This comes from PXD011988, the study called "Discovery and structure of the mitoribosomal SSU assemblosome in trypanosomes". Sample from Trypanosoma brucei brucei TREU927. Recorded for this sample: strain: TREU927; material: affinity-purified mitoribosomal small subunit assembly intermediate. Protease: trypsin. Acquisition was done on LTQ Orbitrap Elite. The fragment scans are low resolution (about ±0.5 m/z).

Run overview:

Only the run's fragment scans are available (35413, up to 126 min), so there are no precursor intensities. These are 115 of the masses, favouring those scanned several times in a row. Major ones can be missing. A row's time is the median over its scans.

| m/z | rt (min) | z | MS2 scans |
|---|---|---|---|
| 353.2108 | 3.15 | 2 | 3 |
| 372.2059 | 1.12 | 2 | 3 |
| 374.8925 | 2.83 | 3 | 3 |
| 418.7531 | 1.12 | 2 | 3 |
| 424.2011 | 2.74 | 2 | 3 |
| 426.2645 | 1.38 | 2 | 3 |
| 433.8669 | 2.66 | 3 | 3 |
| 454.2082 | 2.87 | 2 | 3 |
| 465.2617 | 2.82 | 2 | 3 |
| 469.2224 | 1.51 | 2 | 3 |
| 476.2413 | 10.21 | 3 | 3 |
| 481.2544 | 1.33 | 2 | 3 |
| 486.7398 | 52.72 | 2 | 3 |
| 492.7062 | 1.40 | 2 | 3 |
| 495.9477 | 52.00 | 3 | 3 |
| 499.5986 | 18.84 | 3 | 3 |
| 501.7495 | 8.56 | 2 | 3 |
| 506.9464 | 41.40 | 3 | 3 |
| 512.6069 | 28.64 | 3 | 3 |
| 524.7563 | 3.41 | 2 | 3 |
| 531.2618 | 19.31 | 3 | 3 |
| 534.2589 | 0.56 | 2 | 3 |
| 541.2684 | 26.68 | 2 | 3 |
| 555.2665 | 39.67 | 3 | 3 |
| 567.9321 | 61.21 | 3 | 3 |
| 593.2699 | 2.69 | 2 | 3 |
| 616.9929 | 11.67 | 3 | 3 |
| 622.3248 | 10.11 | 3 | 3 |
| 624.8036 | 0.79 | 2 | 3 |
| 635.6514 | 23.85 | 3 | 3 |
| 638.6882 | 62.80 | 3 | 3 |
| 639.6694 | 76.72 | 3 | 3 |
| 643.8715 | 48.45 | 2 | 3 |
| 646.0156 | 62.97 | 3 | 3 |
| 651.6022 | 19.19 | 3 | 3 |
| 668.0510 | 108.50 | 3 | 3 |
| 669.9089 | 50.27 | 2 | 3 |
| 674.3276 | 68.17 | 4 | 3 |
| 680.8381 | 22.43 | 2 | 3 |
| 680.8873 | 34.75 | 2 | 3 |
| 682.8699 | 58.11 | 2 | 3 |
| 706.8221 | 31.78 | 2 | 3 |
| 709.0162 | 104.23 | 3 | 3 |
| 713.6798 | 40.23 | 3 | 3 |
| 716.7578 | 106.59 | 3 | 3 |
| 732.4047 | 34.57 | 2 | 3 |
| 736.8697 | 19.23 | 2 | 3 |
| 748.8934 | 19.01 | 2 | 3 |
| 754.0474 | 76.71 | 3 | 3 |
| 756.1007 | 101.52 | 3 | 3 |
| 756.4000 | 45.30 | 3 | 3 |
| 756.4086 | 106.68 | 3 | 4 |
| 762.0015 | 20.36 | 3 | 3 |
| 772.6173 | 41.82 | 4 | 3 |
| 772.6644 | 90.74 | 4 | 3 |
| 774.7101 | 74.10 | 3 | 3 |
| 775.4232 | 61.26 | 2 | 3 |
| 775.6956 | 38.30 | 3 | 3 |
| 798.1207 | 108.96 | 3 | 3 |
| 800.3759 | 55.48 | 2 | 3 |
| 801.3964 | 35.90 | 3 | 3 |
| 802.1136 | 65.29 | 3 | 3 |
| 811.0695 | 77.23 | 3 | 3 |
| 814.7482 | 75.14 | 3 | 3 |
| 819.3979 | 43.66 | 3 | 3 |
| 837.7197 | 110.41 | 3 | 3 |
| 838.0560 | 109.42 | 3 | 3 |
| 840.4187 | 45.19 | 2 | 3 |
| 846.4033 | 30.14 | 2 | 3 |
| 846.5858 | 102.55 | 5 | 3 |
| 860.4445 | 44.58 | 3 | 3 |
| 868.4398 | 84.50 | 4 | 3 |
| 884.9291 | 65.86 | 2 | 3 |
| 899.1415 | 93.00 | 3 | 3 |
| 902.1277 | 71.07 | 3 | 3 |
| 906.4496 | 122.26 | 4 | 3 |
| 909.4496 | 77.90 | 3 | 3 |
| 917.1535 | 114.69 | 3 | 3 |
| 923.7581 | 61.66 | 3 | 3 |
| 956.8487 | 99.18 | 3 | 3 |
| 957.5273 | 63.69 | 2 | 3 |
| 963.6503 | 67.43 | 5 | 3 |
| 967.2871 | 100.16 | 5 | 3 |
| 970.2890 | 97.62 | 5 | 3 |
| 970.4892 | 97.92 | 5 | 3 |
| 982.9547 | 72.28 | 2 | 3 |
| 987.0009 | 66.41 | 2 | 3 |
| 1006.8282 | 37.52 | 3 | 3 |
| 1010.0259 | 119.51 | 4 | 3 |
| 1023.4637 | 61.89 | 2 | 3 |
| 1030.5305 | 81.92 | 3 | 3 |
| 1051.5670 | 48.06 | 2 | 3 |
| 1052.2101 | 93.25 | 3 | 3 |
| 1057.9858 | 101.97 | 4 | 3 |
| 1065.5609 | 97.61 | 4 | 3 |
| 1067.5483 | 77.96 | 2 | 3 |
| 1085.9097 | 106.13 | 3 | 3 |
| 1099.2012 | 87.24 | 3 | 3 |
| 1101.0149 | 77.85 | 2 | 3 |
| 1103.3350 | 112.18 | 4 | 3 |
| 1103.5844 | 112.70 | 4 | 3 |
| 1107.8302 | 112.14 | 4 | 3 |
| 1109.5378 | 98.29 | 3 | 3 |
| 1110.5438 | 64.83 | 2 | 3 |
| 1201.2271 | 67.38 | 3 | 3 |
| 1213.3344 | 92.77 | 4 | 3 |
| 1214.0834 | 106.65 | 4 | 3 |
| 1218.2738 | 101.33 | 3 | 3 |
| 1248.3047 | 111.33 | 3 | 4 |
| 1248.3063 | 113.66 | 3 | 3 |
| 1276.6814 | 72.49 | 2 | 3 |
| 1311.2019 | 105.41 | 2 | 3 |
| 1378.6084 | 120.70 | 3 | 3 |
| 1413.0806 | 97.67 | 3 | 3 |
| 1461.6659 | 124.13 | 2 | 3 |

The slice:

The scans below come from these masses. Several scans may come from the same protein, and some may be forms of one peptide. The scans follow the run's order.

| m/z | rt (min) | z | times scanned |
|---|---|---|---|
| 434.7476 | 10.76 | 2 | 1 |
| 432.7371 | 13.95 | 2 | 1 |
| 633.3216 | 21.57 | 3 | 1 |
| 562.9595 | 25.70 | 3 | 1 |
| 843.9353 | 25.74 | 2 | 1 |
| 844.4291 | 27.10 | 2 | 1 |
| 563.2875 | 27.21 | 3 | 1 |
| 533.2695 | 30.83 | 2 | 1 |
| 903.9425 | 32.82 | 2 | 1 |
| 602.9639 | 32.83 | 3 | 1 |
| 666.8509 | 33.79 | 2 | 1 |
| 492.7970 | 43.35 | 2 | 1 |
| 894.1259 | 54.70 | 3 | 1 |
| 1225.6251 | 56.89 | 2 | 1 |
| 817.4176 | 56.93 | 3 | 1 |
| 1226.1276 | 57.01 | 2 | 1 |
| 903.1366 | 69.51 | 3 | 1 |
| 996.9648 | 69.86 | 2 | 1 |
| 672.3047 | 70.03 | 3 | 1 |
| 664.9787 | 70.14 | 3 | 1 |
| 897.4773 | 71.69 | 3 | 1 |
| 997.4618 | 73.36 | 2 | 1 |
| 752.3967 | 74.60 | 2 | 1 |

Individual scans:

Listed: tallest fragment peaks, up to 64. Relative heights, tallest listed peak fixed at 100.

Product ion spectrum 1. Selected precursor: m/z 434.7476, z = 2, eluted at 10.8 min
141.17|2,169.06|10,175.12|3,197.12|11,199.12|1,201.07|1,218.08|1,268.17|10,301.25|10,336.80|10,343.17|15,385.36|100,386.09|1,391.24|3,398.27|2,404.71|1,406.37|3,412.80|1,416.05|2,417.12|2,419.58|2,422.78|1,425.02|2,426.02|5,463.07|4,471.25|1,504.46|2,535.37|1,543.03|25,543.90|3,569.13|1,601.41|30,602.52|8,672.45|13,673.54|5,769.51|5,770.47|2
Assignments: 175.12 -> y1, 391.24 -> y3, 504.46 -> y4, 601.41 -> y5, 301.25 -> y5^2, 672.45 -> y6, 336.80 -> y6^2, 769.51 -> y7, 385.36 -> y7^2, 197.12 -> b2, 268.17 -> b3, 169.06 -> a2, 426.02 -> precursor-H2O^2, 602.52 -> y5+i, 673.54 -> y6+i, 770.47 -> y7+i
Sequences that fit:
#1 VPAPLSER, 99%

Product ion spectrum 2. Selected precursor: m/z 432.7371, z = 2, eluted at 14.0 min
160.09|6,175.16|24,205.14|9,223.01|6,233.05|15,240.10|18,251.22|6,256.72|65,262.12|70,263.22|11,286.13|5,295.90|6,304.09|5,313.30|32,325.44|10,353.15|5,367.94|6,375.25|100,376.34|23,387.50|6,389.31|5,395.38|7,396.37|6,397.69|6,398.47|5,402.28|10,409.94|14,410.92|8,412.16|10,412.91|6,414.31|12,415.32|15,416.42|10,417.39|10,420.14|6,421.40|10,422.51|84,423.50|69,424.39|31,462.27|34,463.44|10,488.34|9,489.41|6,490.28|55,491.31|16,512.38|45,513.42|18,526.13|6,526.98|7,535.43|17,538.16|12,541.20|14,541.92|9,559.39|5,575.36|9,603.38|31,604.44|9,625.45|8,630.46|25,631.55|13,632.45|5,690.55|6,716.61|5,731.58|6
Assignments: 175.16 -> y1, 262.12 -> y2, 375.25 -> y3, 512.38 -> y4, 256.72 -> y4^2, 625.45 -> y5, 313.30 -> y5^2, 240.10 -> b2, 353.15 -> b3, 490.28 -> b4, 603.38 -> b5, 223.01 -> b2-NH3, 575.36 -> a5, 376.34 -> y3+i, 491.31 -> b4+i, 513.42 -> y4+i, 604.44 -> b5+i
Sequences that fit:
#1 [-17.0265]-QQLHLSR, 98%

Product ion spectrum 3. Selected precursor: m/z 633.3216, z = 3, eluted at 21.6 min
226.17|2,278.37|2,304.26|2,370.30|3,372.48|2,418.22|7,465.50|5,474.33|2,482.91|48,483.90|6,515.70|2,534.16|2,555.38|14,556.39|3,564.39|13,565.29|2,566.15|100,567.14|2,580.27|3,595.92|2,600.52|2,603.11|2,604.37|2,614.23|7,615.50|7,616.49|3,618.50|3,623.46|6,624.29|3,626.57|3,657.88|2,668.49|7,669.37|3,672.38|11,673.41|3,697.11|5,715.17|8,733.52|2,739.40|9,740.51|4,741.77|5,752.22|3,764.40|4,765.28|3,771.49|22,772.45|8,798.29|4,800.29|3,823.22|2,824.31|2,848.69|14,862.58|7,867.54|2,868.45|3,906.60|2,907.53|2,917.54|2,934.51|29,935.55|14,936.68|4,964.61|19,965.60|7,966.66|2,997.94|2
Assignments: 304.26 -> y2, 418.22 -> y3, 555.38 -> y4, 668.49 -> y5, 739.40 -> y6, 867.54 -> y7, 964.61 -> y8, 482.91 -> y8^2, 564.39 -> y9^2, 764.40 -> y13^2, 771.49 -> b7, 934.51 -> b8, 672.38 -> b6 or b12^2, 556.39 -> y4+i, 669.37 -> y5+i, 740.51 -> y6+i, 772.45 -> b7+i, 935.55 -> b8+i, 965.60 -> y8+i
Sequences that fit:
#1 RDVVSDVYPQALHNER, 99%

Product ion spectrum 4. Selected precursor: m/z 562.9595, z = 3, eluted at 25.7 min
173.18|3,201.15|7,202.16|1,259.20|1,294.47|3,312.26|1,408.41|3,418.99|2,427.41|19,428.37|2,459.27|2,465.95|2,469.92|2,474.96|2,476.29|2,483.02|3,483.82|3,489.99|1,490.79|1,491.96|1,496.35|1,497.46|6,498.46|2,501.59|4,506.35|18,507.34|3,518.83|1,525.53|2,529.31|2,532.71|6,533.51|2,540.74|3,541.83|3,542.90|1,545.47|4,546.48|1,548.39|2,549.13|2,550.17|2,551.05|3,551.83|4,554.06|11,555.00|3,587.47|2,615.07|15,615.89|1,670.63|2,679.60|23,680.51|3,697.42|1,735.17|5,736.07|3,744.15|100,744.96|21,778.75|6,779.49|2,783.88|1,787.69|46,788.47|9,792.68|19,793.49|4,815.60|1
Assignments: 587.47 -> y5, 408.41 -> y7^2, 615.07 -> y11^2, 679.60 -> y12^2, 744.15 -> y13^2, 787.69 -> y14^2, 201.15 -> b2, 173.18 -> a2
Sequences that fit:
#1 LSEEINADLDNGIRK, 99%

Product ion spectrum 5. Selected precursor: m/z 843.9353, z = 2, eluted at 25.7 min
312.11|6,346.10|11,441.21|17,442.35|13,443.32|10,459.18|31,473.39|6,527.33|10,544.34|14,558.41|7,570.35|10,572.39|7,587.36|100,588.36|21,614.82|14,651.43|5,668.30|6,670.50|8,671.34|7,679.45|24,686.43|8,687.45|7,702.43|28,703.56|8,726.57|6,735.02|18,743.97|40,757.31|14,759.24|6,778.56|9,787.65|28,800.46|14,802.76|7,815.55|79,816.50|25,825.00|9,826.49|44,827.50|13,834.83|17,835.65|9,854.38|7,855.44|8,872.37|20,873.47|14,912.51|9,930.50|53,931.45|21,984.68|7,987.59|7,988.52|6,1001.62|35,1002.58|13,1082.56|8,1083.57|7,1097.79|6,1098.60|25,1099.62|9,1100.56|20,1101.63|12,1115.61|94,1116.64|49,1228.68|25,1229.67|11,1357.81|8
The same neutral mass as scan 4, at another charge and at about the same time. Recurring here: scan 4's y5, y11^2, y12^2, y13^2 and y14^2.
Assignments: 473.39 -> y4, 587.36 -> y5, 702.43 -> y6, 815.55 -> y7, 930.50 -> y8, 1001.62 -> y9, 1115.61 -> y10, 558.41 -> y10^2, 1228.68 -> y11, 614.82 -> y11^2, 1357.81 -> y12, 679.45 -> y12^2, 743.97 -> y13^2, 787.65 -> y14^2, 459.18 -> b4, 572.39 -> b5, 686.43 -> b6, 757.31 -> b7, 872.37 -> b8, 1100.56 -> b10, 570.35 -> y5-NH3, 912.51 -> y8-H2O, 1098.60 -> y10-NH3, 670.50 -> y12-H2O^2, 735.02 -> y13-H2O^2, 778.56 -> y14-H2O^2, 312.11 -> b3-H2O, 441.21 -> b4-H2O, 668.30 -> b6-H2O, 854.38 -> b8-H2O, 855.44 -> b8-NH3, 1082.56 -> b10-H2O, 544.34 -> a5, 834.83 -> precursor-H2O^2, 588.36 -> y5+i, 703.56 -> y6+i, 816.50 -> y7+i, 873.47 -> b8+i, 931.45 -> y8+i, 1002.58 -> y9+i, 1099.62 -> y10-NH3+i, 1101.63 -> b10+i, 1116.64 -> y10+i, 1229.67 -> y11+i
Sequences that fit:
#1 LSEEINADLDNGIRK, 99%

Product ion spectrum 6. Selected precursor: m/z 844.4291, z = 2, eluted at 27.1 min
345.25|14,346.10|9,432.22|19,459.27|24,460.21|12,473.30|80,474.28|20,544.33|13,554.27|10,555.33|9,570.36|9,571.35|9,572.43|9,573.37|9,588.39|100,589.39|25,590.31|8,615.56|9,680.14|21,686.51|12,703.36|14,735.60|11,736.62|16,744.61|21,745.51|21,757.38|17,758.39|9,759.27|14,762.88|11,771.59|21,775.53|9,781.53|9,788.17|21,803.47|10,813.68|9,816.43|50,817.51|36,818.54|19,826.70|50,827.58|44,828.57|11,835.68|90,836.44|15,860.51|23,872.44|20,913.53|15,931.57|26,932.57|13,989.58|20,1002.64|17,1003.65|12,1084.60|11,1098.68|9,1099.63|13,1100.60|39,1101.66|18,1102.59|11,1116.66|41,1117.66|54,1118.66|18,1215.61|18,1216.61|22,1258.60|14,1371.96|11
Against scan 4, this peptide measures about 0.99 Da heavier. Shared peaks include that scan's y11^2, y13^2 and y14^2.
Assignments: 473.30 -> y4, 588.39 -> y5, 703.36 -> y6, 816.43 -> y7, 931.57 -> y8, 1002.64 -> y9, 1116.66 -> y10, 615.56 -> y11^2, 680.14 -> y12^2, 744.61 -> y13^2, 788.17 -> y14^2, 459.27 -> b4, 686.51 -> b6, 757.38 -> b7, 872.44 -> b8, 1100.60 -> b10, 1215.61 -> b11, 771.59 -> b14^2, 570.36 -> y5-H2O, 913.53 -> y8-H2O, 1099.63 -> y10-NH3, 554.27 -> b5-H2O, 544.33 -> a5, 835.68 -> precursor-H2O^2, 474.28 -> y4+i, 589.39 -> y5+i, 758.39 -> b7+i, 932.57 -> y8+i, 1003.65 -> y9+i, 1101.66 -> b10+i
Sequences that fit:
#1 LSEEINADLDN[+0.9840]GIRK, 98%

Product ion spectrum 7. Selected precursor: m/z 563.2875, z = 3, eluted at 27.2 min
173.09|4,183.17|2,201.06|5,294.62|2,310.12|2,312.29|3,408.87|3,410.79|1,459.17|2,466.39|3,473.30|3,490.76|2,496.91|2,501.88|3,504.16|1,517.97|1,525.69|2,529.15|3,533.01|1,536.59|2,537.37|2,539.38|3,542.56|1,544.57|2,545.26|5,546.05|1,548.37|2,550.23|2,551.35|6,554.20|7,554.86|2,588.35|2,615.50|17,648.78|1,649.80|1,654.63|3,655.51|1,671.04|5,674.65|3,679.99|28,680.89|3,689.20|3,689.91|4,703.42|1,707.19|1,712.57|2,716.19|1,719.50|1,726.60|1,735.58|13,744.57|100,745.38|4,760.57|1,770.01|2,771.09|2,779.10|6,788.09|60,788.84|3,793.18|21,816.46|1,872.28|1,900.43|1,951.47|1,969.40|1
Same neutral mass as scan 6, at another charge and at about the same time. The peaks in common include that scan's y4, y5, y11^2, y12^2, y13^2 and y14^2.
Assignments: 473.30 -> y4, 588.35 -> y5, 408.87 -> y7^2, 466.39 -> y8^2, 501.88 -> y9^2, 615.50 -> y11^2, 679.99 -> y12^2, 744.57 -> y13^2, 788.09 -> y14^2, 201.06 -> b2, 735.58 -> y13-H2O^2, 554.20 -> b5-H2O, 173.09 -> a2
Sequences that fit:
#1 LSEEINADLDN[+0.9840]GIRK, 98%

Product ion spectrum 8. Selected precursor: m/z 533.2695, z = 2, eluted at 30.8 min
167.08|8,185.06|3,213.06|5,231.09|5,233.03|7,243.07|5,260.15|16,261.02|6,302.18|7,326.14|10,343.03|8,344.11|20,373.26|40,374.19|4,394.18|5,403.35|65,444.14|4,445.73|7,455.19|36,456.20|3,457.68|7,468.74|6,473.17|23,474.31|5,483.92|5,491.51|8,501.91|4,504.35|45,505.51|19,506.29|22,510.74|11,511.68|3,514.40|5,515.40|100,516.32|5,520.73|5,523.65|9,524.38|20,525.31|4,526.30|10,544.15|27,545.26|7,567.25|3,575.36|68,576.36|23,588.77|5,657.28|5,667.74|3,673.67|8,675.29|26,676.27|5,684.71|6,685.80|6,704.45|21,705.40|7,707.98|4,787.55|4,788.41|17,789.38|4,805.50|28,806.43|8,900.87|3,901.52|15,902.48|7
Assignments: 260.15 -> y2, 373.26 -> y3, 504.35 -> y4, 575.36 -> y5, 704.45 -> y6, 805.50 -> y7, 403.35 -> y7^2, 468.74 -> y8^2, 787.55 -> y7-H2O, 243.07 -> b2-H2O, 344.11 -> b3-H2O, 473.17 -> b4-H2O, 544.15 -> b5-H2O, 675.29 -> b6-H2O, 901.52 -> b8-H2O, 233.03 -> a2, 788.41 -> b7-H2O or y7-NH3, 524.38 -> precursor-H2O^2, 374.19 -> y3+i, 474.31 -> b4-H2O+i, 505.51 -> y4+i, 545.26 -> b5-H2O+i, 576.36 -> y5+i, 676.27 -> b6-H2O+i, 705.40 -> y6+i, 902.48 -> b8-H2O+i
Sequences that fit:
#1 EMTEAMLLK, 99%

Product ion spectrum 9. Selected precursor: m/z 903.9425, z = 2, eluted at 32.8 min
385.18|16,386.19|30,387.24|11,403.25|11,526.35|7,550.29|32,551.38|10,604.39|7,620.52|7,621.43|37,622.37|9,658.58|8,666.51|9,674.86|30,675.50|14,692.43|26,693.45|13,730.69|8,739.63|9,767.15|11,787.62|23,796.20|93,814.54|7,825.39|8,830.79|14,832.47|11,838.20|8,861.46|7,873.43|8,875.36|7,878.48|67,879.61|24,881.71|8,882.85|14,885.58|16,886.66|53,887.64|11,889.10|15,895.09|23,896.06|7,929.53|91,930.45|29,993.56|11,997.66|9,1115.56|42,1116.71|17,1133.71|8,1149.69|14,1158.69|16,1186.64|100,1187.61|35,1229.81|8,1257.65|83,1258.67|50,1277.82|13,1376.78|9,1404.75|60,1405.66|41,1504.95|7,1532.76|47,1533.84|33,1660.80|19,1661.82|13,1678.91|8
Assignments: 403.25 -> y3, 550.29 -> y4, 621.43 -> y5, 692.43 -> y6, 878.48 -> y7, 993.56 -> y8, 1149.69 -> y9, 1277.82 -> y10, 674.86 -> y11^2, 739.63 -> y12^2, 796.20 -> y13^2, 814.54 -> b7, 929.53 -> b8, 1115.56 -> b9, 1186.64 -> b10, 1257.65 -> b11, 1404.75 -> b12, 1532.76 -> b13, 767.15 -> b13^2, 1660.80 -> b14, 385.18 -> y3-H2O, 604.39 -> y5-NH3, 861.46 -> y7-NH3, 730.69 -> y12-H2O^2, 620.52 -> b11-H2O^2, 895.09 -> precursor-H2O^2, 551.38 -> y4+i, 622.37 -> y5+i, 693.45 -> y6+i, 879.61 -> y7+i, 930.45 -> b8+i, 1116.71 -> b9+i, 1187.61 -> b10+i, 1258.67 -> b11+i, 1405.66 -> b12+i, 1533.84 -> b13+i, 1661.82 -> b14+i
Sequences that fit:
#1 SELEAQRDWAAFQQK, 99%

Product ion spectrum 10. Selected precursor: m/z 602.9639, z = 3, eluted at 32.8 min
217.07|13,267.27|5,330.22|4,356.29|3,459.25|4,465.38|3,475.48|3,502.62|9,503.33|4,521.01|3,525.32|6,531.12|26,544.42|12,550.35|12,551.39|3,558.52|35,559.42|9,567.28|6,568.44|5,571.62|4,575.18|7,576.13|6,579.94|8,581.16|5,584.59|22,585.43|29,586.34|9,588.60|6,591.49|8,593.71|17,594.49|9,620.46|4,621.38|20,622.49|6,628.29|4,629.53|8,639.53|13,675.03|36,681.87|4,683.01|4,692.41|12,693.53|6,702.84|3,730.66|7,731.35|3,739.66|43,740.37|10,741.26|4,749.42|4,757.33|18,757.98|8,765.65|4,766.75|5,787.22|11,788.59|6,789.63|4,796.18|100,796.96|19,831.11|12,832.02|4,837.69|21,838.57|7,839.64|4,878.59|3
The same neutral mass as scan 9, at another charge and at about the same time. The peaks in common include that scan's y4, y5, y6, y7, y11^2, y12^2 and y13^2.
Assignments: 550.35 -> y4, 621.38 -> y5, 692.41 -> y6, 878.59 -> y7, 639.53 -> y10^2, 675.03 -> y11^2, 739.66 -> y12^2, 796.18 -> y13^2, 531.12 -> y13^3, 217.07 -> b2, 330.22 -> b3, 459.25 -> b4, 465.38 -> b8^2, 558.52 -> b9^2, 593.71 -> b10^2, 702.84 -> b12^2, 831.11 -> b14^2, 551.39 -> y4+i, 622.49 -> y5+i, 693.53 -> y6+i
Sequences that fit:
#1 SELEAQRDWAAFQQK, 99%

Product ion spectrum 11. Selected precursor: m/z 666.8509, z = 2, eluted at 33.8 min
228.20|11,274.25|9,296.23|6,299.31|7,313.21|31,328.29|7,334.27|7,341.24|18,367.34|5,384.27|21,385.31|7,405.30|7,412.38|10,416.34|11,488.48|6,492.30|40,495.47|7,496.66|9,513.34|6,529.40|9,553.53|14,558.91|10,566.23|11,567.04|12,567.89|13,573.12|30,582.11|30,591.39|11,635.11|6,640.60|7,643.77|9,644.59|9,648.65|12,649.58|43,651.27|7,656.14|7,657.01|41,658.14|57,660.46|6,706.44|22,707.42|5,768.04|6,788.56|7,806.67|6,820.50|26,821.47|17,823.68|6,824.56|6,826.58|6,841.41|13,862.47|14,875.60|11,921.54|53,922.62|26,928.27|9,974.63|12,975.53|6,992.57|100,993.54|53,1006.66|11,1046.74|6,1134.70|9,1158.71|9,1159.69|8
Assignments: 274.25 -> y2, 405.30 -> y3, 492.30 -> y4, 591.39 -> y5, 706.44 -> y6, 820.50 -> y7, 921.54 -> y8, 992.57 -> y9, 553.53 -> y10^2, 582.11 -> y11^2, 228.20 -> b3, 341.24 -> b4, 412.38 -> b5, 513.34 -> b6, 841.41 -> b9, 1158.71 -> b12, 974.63 -> y9-H2O, 495.47 -> b6-H2O, 313.21 -> a4, 384.27 -> a5, 658.14 -> precursor-H2O^2, 707.42 -> y6+i, 821.47 -> y7+i, 922.62 -> y8+i, 993.54 -> y9+i, 1159.69 -> b12+i
Sequences that fit:
#1 GIGIATNDVSMVR, 99%

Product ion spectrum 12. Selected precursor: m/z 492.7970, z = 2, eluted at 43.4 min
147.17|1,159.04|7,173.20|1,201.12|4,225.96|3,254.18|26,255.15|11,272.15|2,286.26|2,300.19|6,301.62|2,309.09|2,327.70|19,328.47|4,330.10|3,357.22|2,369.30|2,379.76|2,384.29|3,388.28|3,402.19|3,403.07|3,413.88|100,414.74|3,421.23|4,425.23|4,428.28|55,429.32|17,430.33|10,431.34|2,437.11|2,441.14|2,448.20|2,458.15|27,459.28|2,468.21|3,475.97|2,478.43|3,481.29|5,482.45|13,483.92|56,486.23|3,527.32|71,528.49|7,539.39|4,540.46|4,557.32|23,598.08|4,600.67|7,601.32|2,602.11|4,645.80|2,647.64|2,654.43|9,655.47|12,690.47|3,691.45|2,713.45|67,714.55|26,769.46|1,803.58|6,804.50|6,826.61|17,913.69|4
Assignments: 428.28 -> y4, 527.32 -> y5, 713.45 -> y6, 826.61 -> y7, 413.88 -> y7^2, 913.69 -> y8, 272.15 -> b3, 458.15 -> b4, 557.32 -> b5, 654.43 -> b6, 254.18 -> b3-H2O, 539.39 -> b5-H2O, 483.92 -> precursor-H2O^2, 429.32 -> y4+i, 459.28 -> b4+i, 528.49 -> y5+i, 714.55 -> y6+i
Sequences that fit:
#1 ASLWVPALK, 99%

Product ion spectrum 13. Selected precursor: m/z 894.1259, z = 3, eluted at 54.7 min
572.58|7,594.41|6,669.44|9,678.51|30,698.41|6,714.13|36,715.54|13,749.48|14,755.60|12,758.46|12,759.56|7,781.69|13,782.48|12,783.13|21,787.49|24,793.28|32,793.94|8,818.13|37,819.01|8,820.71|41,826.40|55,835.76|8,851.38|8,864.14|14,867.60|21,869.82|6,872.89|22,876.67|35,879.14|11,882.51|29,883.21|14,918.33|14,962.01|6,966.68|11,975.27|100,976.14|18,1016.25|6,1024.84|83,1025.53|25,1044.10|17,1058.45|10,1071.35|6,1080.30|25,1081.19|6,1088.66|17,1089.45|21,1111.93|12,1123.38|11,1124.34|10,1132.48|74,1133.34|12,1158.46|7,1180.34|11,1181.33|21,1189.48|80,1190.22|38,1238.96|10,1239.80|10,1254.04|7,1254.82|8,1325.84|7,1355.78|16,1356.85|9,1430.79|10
Assignments: 758.46 -> y5, 1058.45 -> y7, 1355.78 -> y10, 678.51 -> y10^2, 714.13 -> y11^2, 818.13 -> y13^2, 867.60 -> y14^2, 918.33 -> y15^2, 975.27 -> y16^2, 1024.84 -> y17^2, 1088.66 -> y18^2, 1132.48 -> y19^2, 1189.48 -> y20^2, 793.28 -> y20^3, 1238.96 -> y21^2, 826.40 -> y21^3, 1254.82 -> b12, 1325.84 -> b13, 755.60 -> b15^2, 962.01 -> b18^2, 1111.93 -> b20^2, 1254.04 -> b22^2, 759.56 -> y5+i, 1356.85 -> y10+i
Sequences that fit:
#1 GFVNSQVNTVAHAPSLYHWLFHR, 99%

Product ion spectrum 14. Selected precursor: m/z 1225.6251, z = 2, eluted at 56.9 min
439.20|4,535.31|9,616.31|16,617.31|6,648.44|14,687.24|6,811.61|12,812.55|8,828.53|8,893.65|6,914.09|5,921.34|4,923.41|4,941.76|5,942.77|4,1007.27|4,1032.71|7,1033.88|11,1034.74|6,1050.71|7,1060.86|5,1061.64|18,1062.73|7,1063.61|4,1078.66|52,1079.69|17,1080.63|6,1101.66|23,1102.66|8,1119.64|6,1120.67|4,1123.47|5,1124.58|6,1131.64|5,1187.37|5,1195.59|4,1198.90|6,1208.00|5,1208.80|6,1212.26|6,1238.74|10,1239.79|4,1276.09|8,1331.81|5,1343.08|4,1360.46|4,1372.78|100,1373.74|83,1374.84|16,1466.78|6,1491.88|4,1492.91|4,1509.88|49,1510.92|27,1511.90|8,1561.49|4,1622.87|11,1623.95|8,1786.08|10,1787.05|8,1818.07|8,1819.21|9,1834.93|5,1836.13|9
Assignments: 616.31 -> y5, 1032.71 -> y9, 1119.64 -> y10, 1372.78 -> y13, 1509.88 -> y14, 1622.87 -> y15, 1786.08 -> y16, 893.65 -> y16^2, 439.20 -> b3, 828.53 -> b6, 1078.66 -> b8, 1331.81 -> b11, 1834.93 -> b16, 1101.66 -> y10-H2O, 1491.88 -> y14-H2O, 1492.91 -> y14-NH3, 535.31 -> b4-NH3, 648.44 -> b5-NH3, 811.61 -> b6-NH3, 923.41 -> b7-H2O, 1061.64 -> b8-NH3, 1818.07 -> b16-NH3, 1050.71 -> a8, 617.31 -> y5+i, 1062.73 -> b8-NH3+i, 1079.69 -> b8+i, 1120.67 -> y10+i, 1373.74 -> y13+i, 1510.92 -> y14+i, 1623.95 -> y15+i, 1787.05 -> y16+i, 1819.21 -> b16-NH3+i
Sequences that fit:
#1 QYFLIYLHPGVSITSDQTDPR, 99%

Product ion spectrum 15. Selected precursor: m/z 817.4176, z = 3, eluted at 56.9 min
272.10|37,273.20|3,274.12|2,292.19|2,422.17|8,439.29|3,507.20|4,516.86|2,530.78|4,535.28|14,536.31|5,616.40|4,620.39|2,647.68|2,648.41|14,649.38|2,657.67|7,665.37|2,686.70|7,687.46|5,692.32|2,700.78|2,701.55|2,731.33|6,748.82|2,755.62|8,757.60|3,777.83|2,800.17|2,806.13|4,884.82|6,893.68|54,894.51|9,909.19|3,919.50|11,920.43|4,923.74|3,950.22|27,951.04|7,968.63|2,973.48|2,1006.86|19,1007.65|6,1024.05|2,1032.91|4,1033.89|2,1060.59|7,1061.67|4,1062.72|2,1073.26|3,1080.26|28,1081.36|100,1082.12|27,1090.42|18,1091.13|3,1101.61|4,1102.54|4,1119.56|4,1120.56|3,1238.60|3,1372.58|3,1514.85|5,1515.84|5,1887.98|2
The same neutral mass as scan 14, in a different charge state and at about the same time. Recurring here: that scan's b3, y5, y10, y13 and y16^2.
Assignments: 272.10 -> y2, 616.40 -> y5, 731.33 -> y6, 919.50 -> y8, 516.86 -> y9^2, 1119.56 -> y10, 1372.58 -> y13, 686.70 -> y13^2, 755.62 -> y14^2, 893.68 -> y16^2, 950.22 -> y17^2, 1006.86 -> y18^2, 1080.26 -> y19^2, 292.19 -> b2, 439.29 -> b3, 665.37 -> b5, 1090.42 -> b19^2, 1101.61 -> y10-H2O, 1102.54 -> y10-NH3, 422.17 -> b3-NH3, 535.28 -> b4-NH3, 648.41 -> b5-NH3, 1060.59 -> b8-H2O, 1514.85 -> b13-NH3, 757.60 -> b13-H2O^2, 1081.36 -> b19-H2O^2, 536.31 -> b4-NH3+i, 649.38 -> b5-NH3+i, 920.43 -> y8+i, 1061.67 -> b8-H2O+i, 1120.56 -> y10+i, 1515.84 -> b13-NH3+i
Sequences that fit:
#1 QYFLIYLHPGVSITSDQTDPR, 99%

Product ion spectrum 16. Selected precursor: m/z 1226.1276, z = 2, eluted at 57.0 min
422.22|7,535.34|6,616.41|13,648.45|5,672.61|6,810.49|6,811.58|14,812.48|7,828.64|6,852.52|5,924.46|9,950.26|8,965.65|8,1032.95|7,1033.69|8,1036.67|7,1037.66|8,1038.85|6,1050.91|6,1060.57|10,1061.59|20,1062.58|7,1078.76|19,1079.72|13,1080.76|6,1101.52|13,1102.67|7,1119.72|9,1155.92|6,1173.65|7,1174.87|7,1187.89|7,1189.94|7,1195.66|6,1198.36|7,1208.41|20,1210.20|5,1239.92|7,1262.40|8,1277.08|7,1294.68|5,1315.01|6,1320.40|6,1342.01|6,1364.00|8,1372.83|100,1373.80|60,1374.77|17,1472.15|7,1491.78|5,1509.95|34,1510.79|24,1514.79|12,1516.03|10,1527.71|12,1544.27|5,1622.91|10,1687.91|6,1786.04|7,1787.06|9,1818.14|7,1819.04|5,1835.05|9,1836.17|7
Assignments: 616.41 -> y5, 1119.72 -> y10, 1372.83 -> y13, 1509.95 -> y14, 1622.91 -> y15, 1786.04 -> y16, 950.26 -> y17^2, 828.64 -> b6, 1078.76 -> b8, 1835.05 -> b16, 1491.78 -> y14-H2O, 422.22 -> b3-NH3, 535.34 -> b4-NH3, 648.45 -> b5-NH3, 810.49 -> b6-H2O, 811.58 -> b6-NH3, 1060.57 -> b8-H2O, 1061.59 -> b8-NH3, 1818.14 -> b16-NH3, 812.48 -> b6-NH3+i, 1062.58 -> b8-NH3+i, 1079.72 -> b8+i, 1373.80 -> y13+i, 1510.79 -> y14+i, 1787.06 -> y16+i, 1819.04 -> b16-NH3+i, 1836.17 -> b16+i
Sequences that fit:
#1 QYFLIYLHPGVSITSDQTDPR as its M+1 isotope, 90%

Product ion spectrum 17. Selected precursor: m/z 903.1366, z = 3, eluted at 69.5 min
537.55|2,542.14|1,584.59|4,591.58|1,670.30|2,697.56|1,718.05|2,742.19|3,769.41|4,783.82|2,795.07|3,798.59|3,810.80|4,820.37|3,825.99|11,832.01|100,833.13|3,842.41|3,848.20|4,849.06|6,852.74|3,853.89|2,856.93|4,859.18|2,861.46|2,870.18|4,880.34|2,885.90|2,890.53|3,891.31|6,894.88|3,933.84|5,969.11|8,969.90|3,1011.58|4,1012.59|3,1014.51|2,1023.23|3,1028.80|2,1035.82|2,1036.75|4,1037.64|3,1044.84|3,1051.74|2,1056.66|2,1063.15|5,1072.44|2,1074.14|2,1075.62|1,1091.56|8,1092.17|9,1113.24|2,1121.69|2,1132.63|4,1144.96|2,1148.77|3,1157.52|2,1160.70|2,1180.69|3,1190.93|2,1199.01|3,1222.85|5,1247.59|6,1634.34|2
Assignments: 1011.58 -> y9, 969.11 -> y18^2, 1063.15 -> y20^2, 1091.56 -> y21^2, 832.01 -> y24^3, 842.41 -> b9, 1121.69 -> b22^2, 825.99 -> y24-H2O^3
Sequences that fit:
#1 LTPTIGSTAGLGMNILRPIGFMN[+0.9840]GM[+15.9949]K, 65%
#2 LTPTIGSTAGLGMNILRPIGFM[+15.9949]N[+0.9840]GMK, 20%
Same sequence; the site is what is uncertain.

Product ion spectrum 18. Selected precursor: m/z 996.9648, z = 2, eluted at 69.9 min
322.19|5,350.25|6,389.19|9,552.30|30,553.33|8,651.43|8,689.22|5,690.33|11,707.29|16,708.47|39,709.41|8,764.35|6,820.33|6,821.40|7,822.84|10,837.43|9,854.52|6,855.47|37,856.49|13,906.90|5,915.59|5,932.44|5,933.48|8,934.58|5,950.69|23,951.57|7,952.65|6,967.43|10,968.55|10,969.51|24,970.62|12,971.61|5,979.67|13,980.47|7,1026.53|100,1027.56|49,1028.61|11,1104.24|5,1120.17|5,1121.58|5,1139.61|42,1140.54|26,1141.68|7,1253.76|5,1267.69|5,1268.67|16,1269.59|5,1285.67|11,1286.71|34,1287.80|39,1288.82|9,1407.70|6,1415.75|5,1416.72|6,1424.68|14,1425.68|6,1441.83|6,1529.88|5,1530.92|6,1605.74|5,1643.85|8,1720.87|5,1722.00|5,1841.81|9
Assignments: 389.19 -> y3, 552.30 -> y4, 651.43 -> y5, 708.47 -> y6, 855.47 -> y7, 969.51 -> y8, 1026.53 -> y9, 1139.61 -> y10, 1286.71 -> y11, 1415.75 -> y12, 1529.88 -> y13, 1643.85 -> y14, 822.84 -> y14^2, 915.59 -> y15^2, 350.25 -> b2, 707.29 -> b5, 854.52 -> b6, 967.43 -> b7, 1285.67 -> b10, 1441.83 -> b12, 1268.67 -> y11-H2O, 689.22 -> b5-H2O, 690.33 -> b5-NH3, 1267.69 -> b10-H2O, 1424.68 -> b12-NH3, 322.19 -> a2, 837.43 -> b6-NH3 or y7-H2O, 553.33 -> y4+i, 709.41 -> y6+i, 856.49 -> y7+i, 970.62 -> y8+i, 1027.56 -> y9+i, 1140.54 -> y10+i, 1425.68 -> b12-NH3+i
Sequences that fit:
#1 YWNNEFLGNFGVYDVR, 99%

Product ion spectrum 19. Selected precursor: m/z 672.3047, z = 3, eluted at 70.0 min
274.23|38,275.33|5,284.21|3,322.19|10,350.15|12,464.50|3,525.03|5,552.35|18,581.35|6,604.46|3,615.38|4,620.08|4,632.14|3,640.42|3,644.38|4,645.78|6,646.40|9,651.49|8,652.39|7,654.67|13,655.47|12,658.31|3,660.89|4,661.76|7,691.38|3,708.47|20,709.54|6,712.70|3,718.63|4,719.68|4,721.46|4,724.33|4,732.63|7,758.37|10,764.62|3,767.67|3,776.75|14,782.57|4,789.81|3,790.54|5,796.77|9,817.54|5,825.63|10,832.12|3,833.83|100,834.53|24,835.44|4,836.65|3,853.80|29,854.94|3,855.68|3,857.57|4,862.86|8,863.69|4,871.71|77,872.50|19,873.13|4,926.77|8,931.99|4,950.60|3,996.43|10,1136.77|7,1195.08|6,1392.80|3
Assignments: no assignments
Sequences that fit: no reliable match

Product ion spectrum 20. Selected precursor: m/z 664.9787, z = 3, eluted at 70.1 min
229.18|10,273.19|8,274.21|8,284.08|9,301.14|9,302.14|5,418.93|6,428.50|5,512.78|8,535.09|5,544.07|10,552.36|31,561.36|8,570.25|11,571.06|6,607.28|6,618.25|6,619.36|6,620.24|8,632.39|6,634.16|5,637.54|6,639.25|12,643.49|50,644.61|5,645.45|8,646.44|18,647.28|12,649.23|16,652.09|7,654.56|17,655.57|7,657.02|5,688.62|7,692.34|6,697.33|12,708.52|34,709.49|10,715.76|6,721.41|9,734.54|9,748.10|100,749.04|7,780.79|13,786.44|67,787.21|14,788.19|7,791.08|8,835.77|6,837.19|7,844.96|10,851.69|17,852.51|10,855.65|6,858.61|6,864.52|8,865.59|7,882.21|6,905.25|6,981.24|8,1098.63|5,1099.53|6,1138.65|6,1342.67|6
Assignments: 552.36 -> y4, 512.78 -> b8^2, 1138.65 -> b9, 643.49 -> b10^2, 1342.67 -> b11, 721.41 -> b12^2, 851.69 -> b14-H2O^2, 570.25 -> y10^2 or b9^2, 708.52 -> y12^2 or y6
Sequences that fit:
#1 YWNNEFLGNFGVYDVR, 90%

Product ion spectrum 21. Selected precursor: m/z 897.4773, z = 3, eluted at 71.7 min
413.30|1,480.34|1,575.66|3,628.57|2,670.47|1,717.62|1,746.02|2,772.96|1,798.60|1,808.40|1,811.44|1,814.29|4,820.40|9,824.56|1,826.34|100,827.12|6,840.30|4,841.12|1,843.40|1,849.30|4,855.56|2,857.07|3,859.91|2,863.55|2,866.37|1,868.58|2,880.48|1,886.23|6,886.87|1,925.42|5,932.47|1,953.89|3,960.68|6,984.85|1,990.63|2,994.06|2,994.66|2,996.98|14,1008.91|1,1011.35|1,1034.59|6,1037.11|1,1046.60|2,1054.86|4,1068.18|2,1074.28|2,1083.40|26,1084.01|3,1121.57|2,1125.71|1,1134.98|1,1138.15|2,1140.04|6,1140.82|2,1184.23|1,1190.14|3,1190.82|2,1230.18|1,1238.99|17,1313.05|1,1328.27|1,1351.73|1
Assignments: 960.68 -> y18^2, 1054.86 -> y20^2, 1083.40 -> y21^2, 1190.14 -> y23^2, 1238.99 -> y24^2, 826.34 -> y24^3, 849.30 -> b17^2, 953.89 -> b19^2, 1121.57 -> b22^2, 820.40 -> y24-H2O^3
Sequences that fit:
#1 LTPTIGSTAGLGMNILRPIGFMNGMK, 99%

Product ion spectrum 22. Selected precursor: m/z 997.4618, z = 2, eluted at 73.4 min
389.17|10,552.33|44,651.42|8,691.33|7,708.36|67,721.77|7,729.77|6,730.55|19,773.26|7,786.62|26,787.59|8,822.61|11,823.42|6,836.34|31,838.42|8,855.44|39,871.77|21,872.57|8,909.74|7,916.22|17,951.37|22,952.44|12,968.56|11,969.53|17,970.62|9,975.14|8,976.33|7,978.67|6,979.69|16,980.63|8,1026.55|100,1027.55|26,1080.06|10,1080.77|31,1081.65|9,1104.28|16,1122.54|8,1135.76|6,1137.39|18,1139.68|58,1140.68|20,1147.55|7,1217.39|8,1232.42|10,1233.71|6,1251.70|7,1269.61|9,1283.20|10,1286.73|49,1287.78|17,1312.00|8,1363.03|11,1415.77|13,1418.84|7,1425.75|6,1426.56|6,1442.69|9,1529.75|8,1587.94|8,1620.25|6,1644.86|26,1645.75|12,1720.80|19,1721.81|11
Relative to scan 18, this peptide measures about 0.99 Da heavier. The peaks in common include scan 18's y4, y5, y8, y9, y10, y11, y12 and y13.
Assignments: 389.17 -> y3, 552.33 -> y4, 651.42 -> y5, 969.53 -> y8, 1026.55 -> y9, 1139.68 -> y10, 1286.73 -> y11, 1415.77 -> y12, 1529.75 -> y13, 1644.86 -> y14, 916.22 -> y15^2, 968.56 -> b7, 1442.69 -> b12, 1720.80 -> b14, 691.33 -> b5-NH3, 838.42 -> b6-NH3, 951.37 -> b7-NH3, 1122.54 -> b9-NH3, 1269.61 -> b10-NH3, 1425.75 -> b12-NH3, 708.36 -> b5 or y6, 855.44 -> b6 or y7, 952.44 -> b7-NH3+i, 970.62 -> y8+i, 1027.55 -> y9+i, 1140.68 -> y10+i, 1287.78 -> y11+i, 1426.56 -> b12-NH3+i, 1645.75 -> y14+i, 1721.81 -> b14+i
Sequences that fit:
#1 YWN[+0.9840]NEFLGNFGVYDVR, 75%
#2 YWNN[+0.9840]EFLGNFGVYDVR, 20%
Same sequence; the site is what is uncertain.

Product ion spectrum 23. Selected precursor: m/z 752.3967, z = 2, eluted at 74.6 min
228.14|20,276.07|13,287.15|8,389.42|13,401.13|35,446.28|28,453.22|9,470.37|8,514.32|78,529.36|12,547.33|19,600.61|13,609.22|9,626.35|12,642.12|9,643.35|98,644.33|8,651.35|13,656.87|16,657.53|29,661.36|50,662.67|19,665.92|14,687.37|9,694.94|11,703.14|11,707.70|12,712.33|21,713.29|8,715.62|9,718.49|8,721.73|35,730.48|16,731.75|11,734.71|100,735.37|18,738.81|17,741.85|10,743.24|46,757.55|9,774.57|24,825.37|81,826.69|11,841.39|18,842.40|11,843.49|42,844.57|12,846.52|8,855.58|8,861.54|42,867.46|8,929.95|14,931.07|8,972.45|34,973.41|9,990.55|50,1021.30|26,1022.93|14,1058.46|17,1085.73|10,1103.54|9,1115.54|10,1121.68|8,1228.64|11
Assignments: 276.07 -> y2, 389.42 -> y3, 446.28 -> y4, 547.33 -> y5, 661.36 -> y6, 774.57 -> y7, 861.54 -> y8, 990.55 -> y9, 1103.54 -> y10, 665.92 -> y12^2, 287.15 -> b2, 401.13 -> b3, 514.32 -> b4, 643.35 -> b5, 730.48 -> b6, 843.49 -> b7, 1058.46 -> b9, 1115.54 -> b10, 1228.64 -> b11, 529.36 -> y5-H2O, 626.35 -> b5-NH3, 712.33 -> b6-H2O, 825.37 -> b7-H2O, 743.24 -> precursor-H2O^2, 713.29 -> b6-H2O+i, 844.57 -> b7+i
Sequences that fit:
#1 [+42.0106]-MLNLESLNTGLTR, 99%

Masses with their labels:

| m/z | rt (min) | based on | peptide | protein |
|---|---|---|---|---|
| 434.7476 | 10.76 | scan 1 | VPAPLSER | Uncharacterized protein (Q383J4) |
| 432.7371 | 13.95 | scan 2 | [-17.0265]-QQLHLSR | Uncharacterized protein (Q383J4) |
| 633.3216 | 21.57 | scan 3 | RDVVSDVYPQALHNER | Uncharacterized protein (Q383J4) |
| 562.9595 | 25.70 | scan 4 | LSEEINADLDNGIRK | Uncharacterized protein (Q383J4) |
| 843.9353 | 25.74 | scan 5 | LSEEINADLDNGIRK | Uncharacterized protein (Q383J4) |
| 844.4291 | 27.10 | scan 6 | LSEEINADLDN[+0.9840]GIRK | Uncharacterized protein (Q383J4) |
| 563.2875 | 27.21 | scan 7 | LSEEINADLDN[+0.9840]GIRK | Uncharacterized protein (Q383J4) |
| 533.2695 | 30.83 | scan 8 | EMTEAMLLK | Uncharacterized protein (Q383J4) |
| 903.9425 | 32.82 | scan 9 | SELEAQRDWAAFQQK | Uncharacterized protein (Q383J4) |
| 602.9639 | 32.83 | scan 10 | SELEAQRDWAAFQQK | Uncharacterized protein (Q383J4) |
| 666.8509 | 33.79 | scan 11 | GIGIATNDVSMVR | Uncharacterized protein (Q383J4) |
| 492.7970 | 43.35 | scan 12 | ASLWVPALK | Uncharacterized protein (Q383J4) |
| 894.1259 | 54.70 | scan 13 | GFVNSQVNTVAHAPSLYHWLFHR | Uncharacterized protein (Q383J4) |
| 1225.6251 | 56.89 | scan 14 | QYFLIYLHPGVSITSDQTDPR | Uncharacterized protein (Q383J4) |
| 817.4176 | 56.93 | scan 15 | QYFLIYLHPGVSITSDQTDPR | Uncharacterized protein (Q383J4) |
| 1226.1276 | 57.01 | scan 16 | QYFLIYLHPGVSITSDQTDPR as its M+1 isotope | Uncharacterized protein (Q383J4) |
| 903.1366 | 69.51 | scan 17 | LTPTIGSTAGLGMNILRPIGFMN[+0.9840]GM[+15.9949]K (site uncertain) | Uncharacterized protein (Q383J4) |
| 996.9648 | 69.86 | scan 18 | YWNNEFLGNFGVYDVR | Uncharacterized protein (Q383J4) |
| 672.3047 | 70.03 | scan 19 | unlabelled | - |
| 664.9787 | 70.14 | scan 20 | YWNNEFLGNFGVYDVR | Uncharacterized protein (Q383J4) |
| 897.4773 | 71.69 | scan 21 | LTPTIGSTAGLGMNILRPIGFMNGMK | Uncharacterized protein (Q383J4) |
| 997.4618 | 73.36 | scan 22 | YWN[+0.9840]NEFLGNFGVYDVR (site uncertain) | Uncharacterized protein (Q383J4) |
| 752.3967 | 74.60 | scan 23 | [+42.0106]-MLNLESLNTGLTR | Uncharacterized protein (Q383J4) |

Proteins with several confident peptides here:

- Scans 1, 2, 3, 4, 5, 6, 7, 8, 9, 10, 11, 12, 13, 14, 15, 16, 17, 18, 20, 21, 22 and 23: 13 peptides of Uncharacterized protein (Tb11.01.2620, Q383J4). These scans cover residues 1-13, 26-32, 48-56, 60-82, 109-123, 129-136, 167-175, 181-201, 207-261, 274-288 and 317-332 of its 419 residues.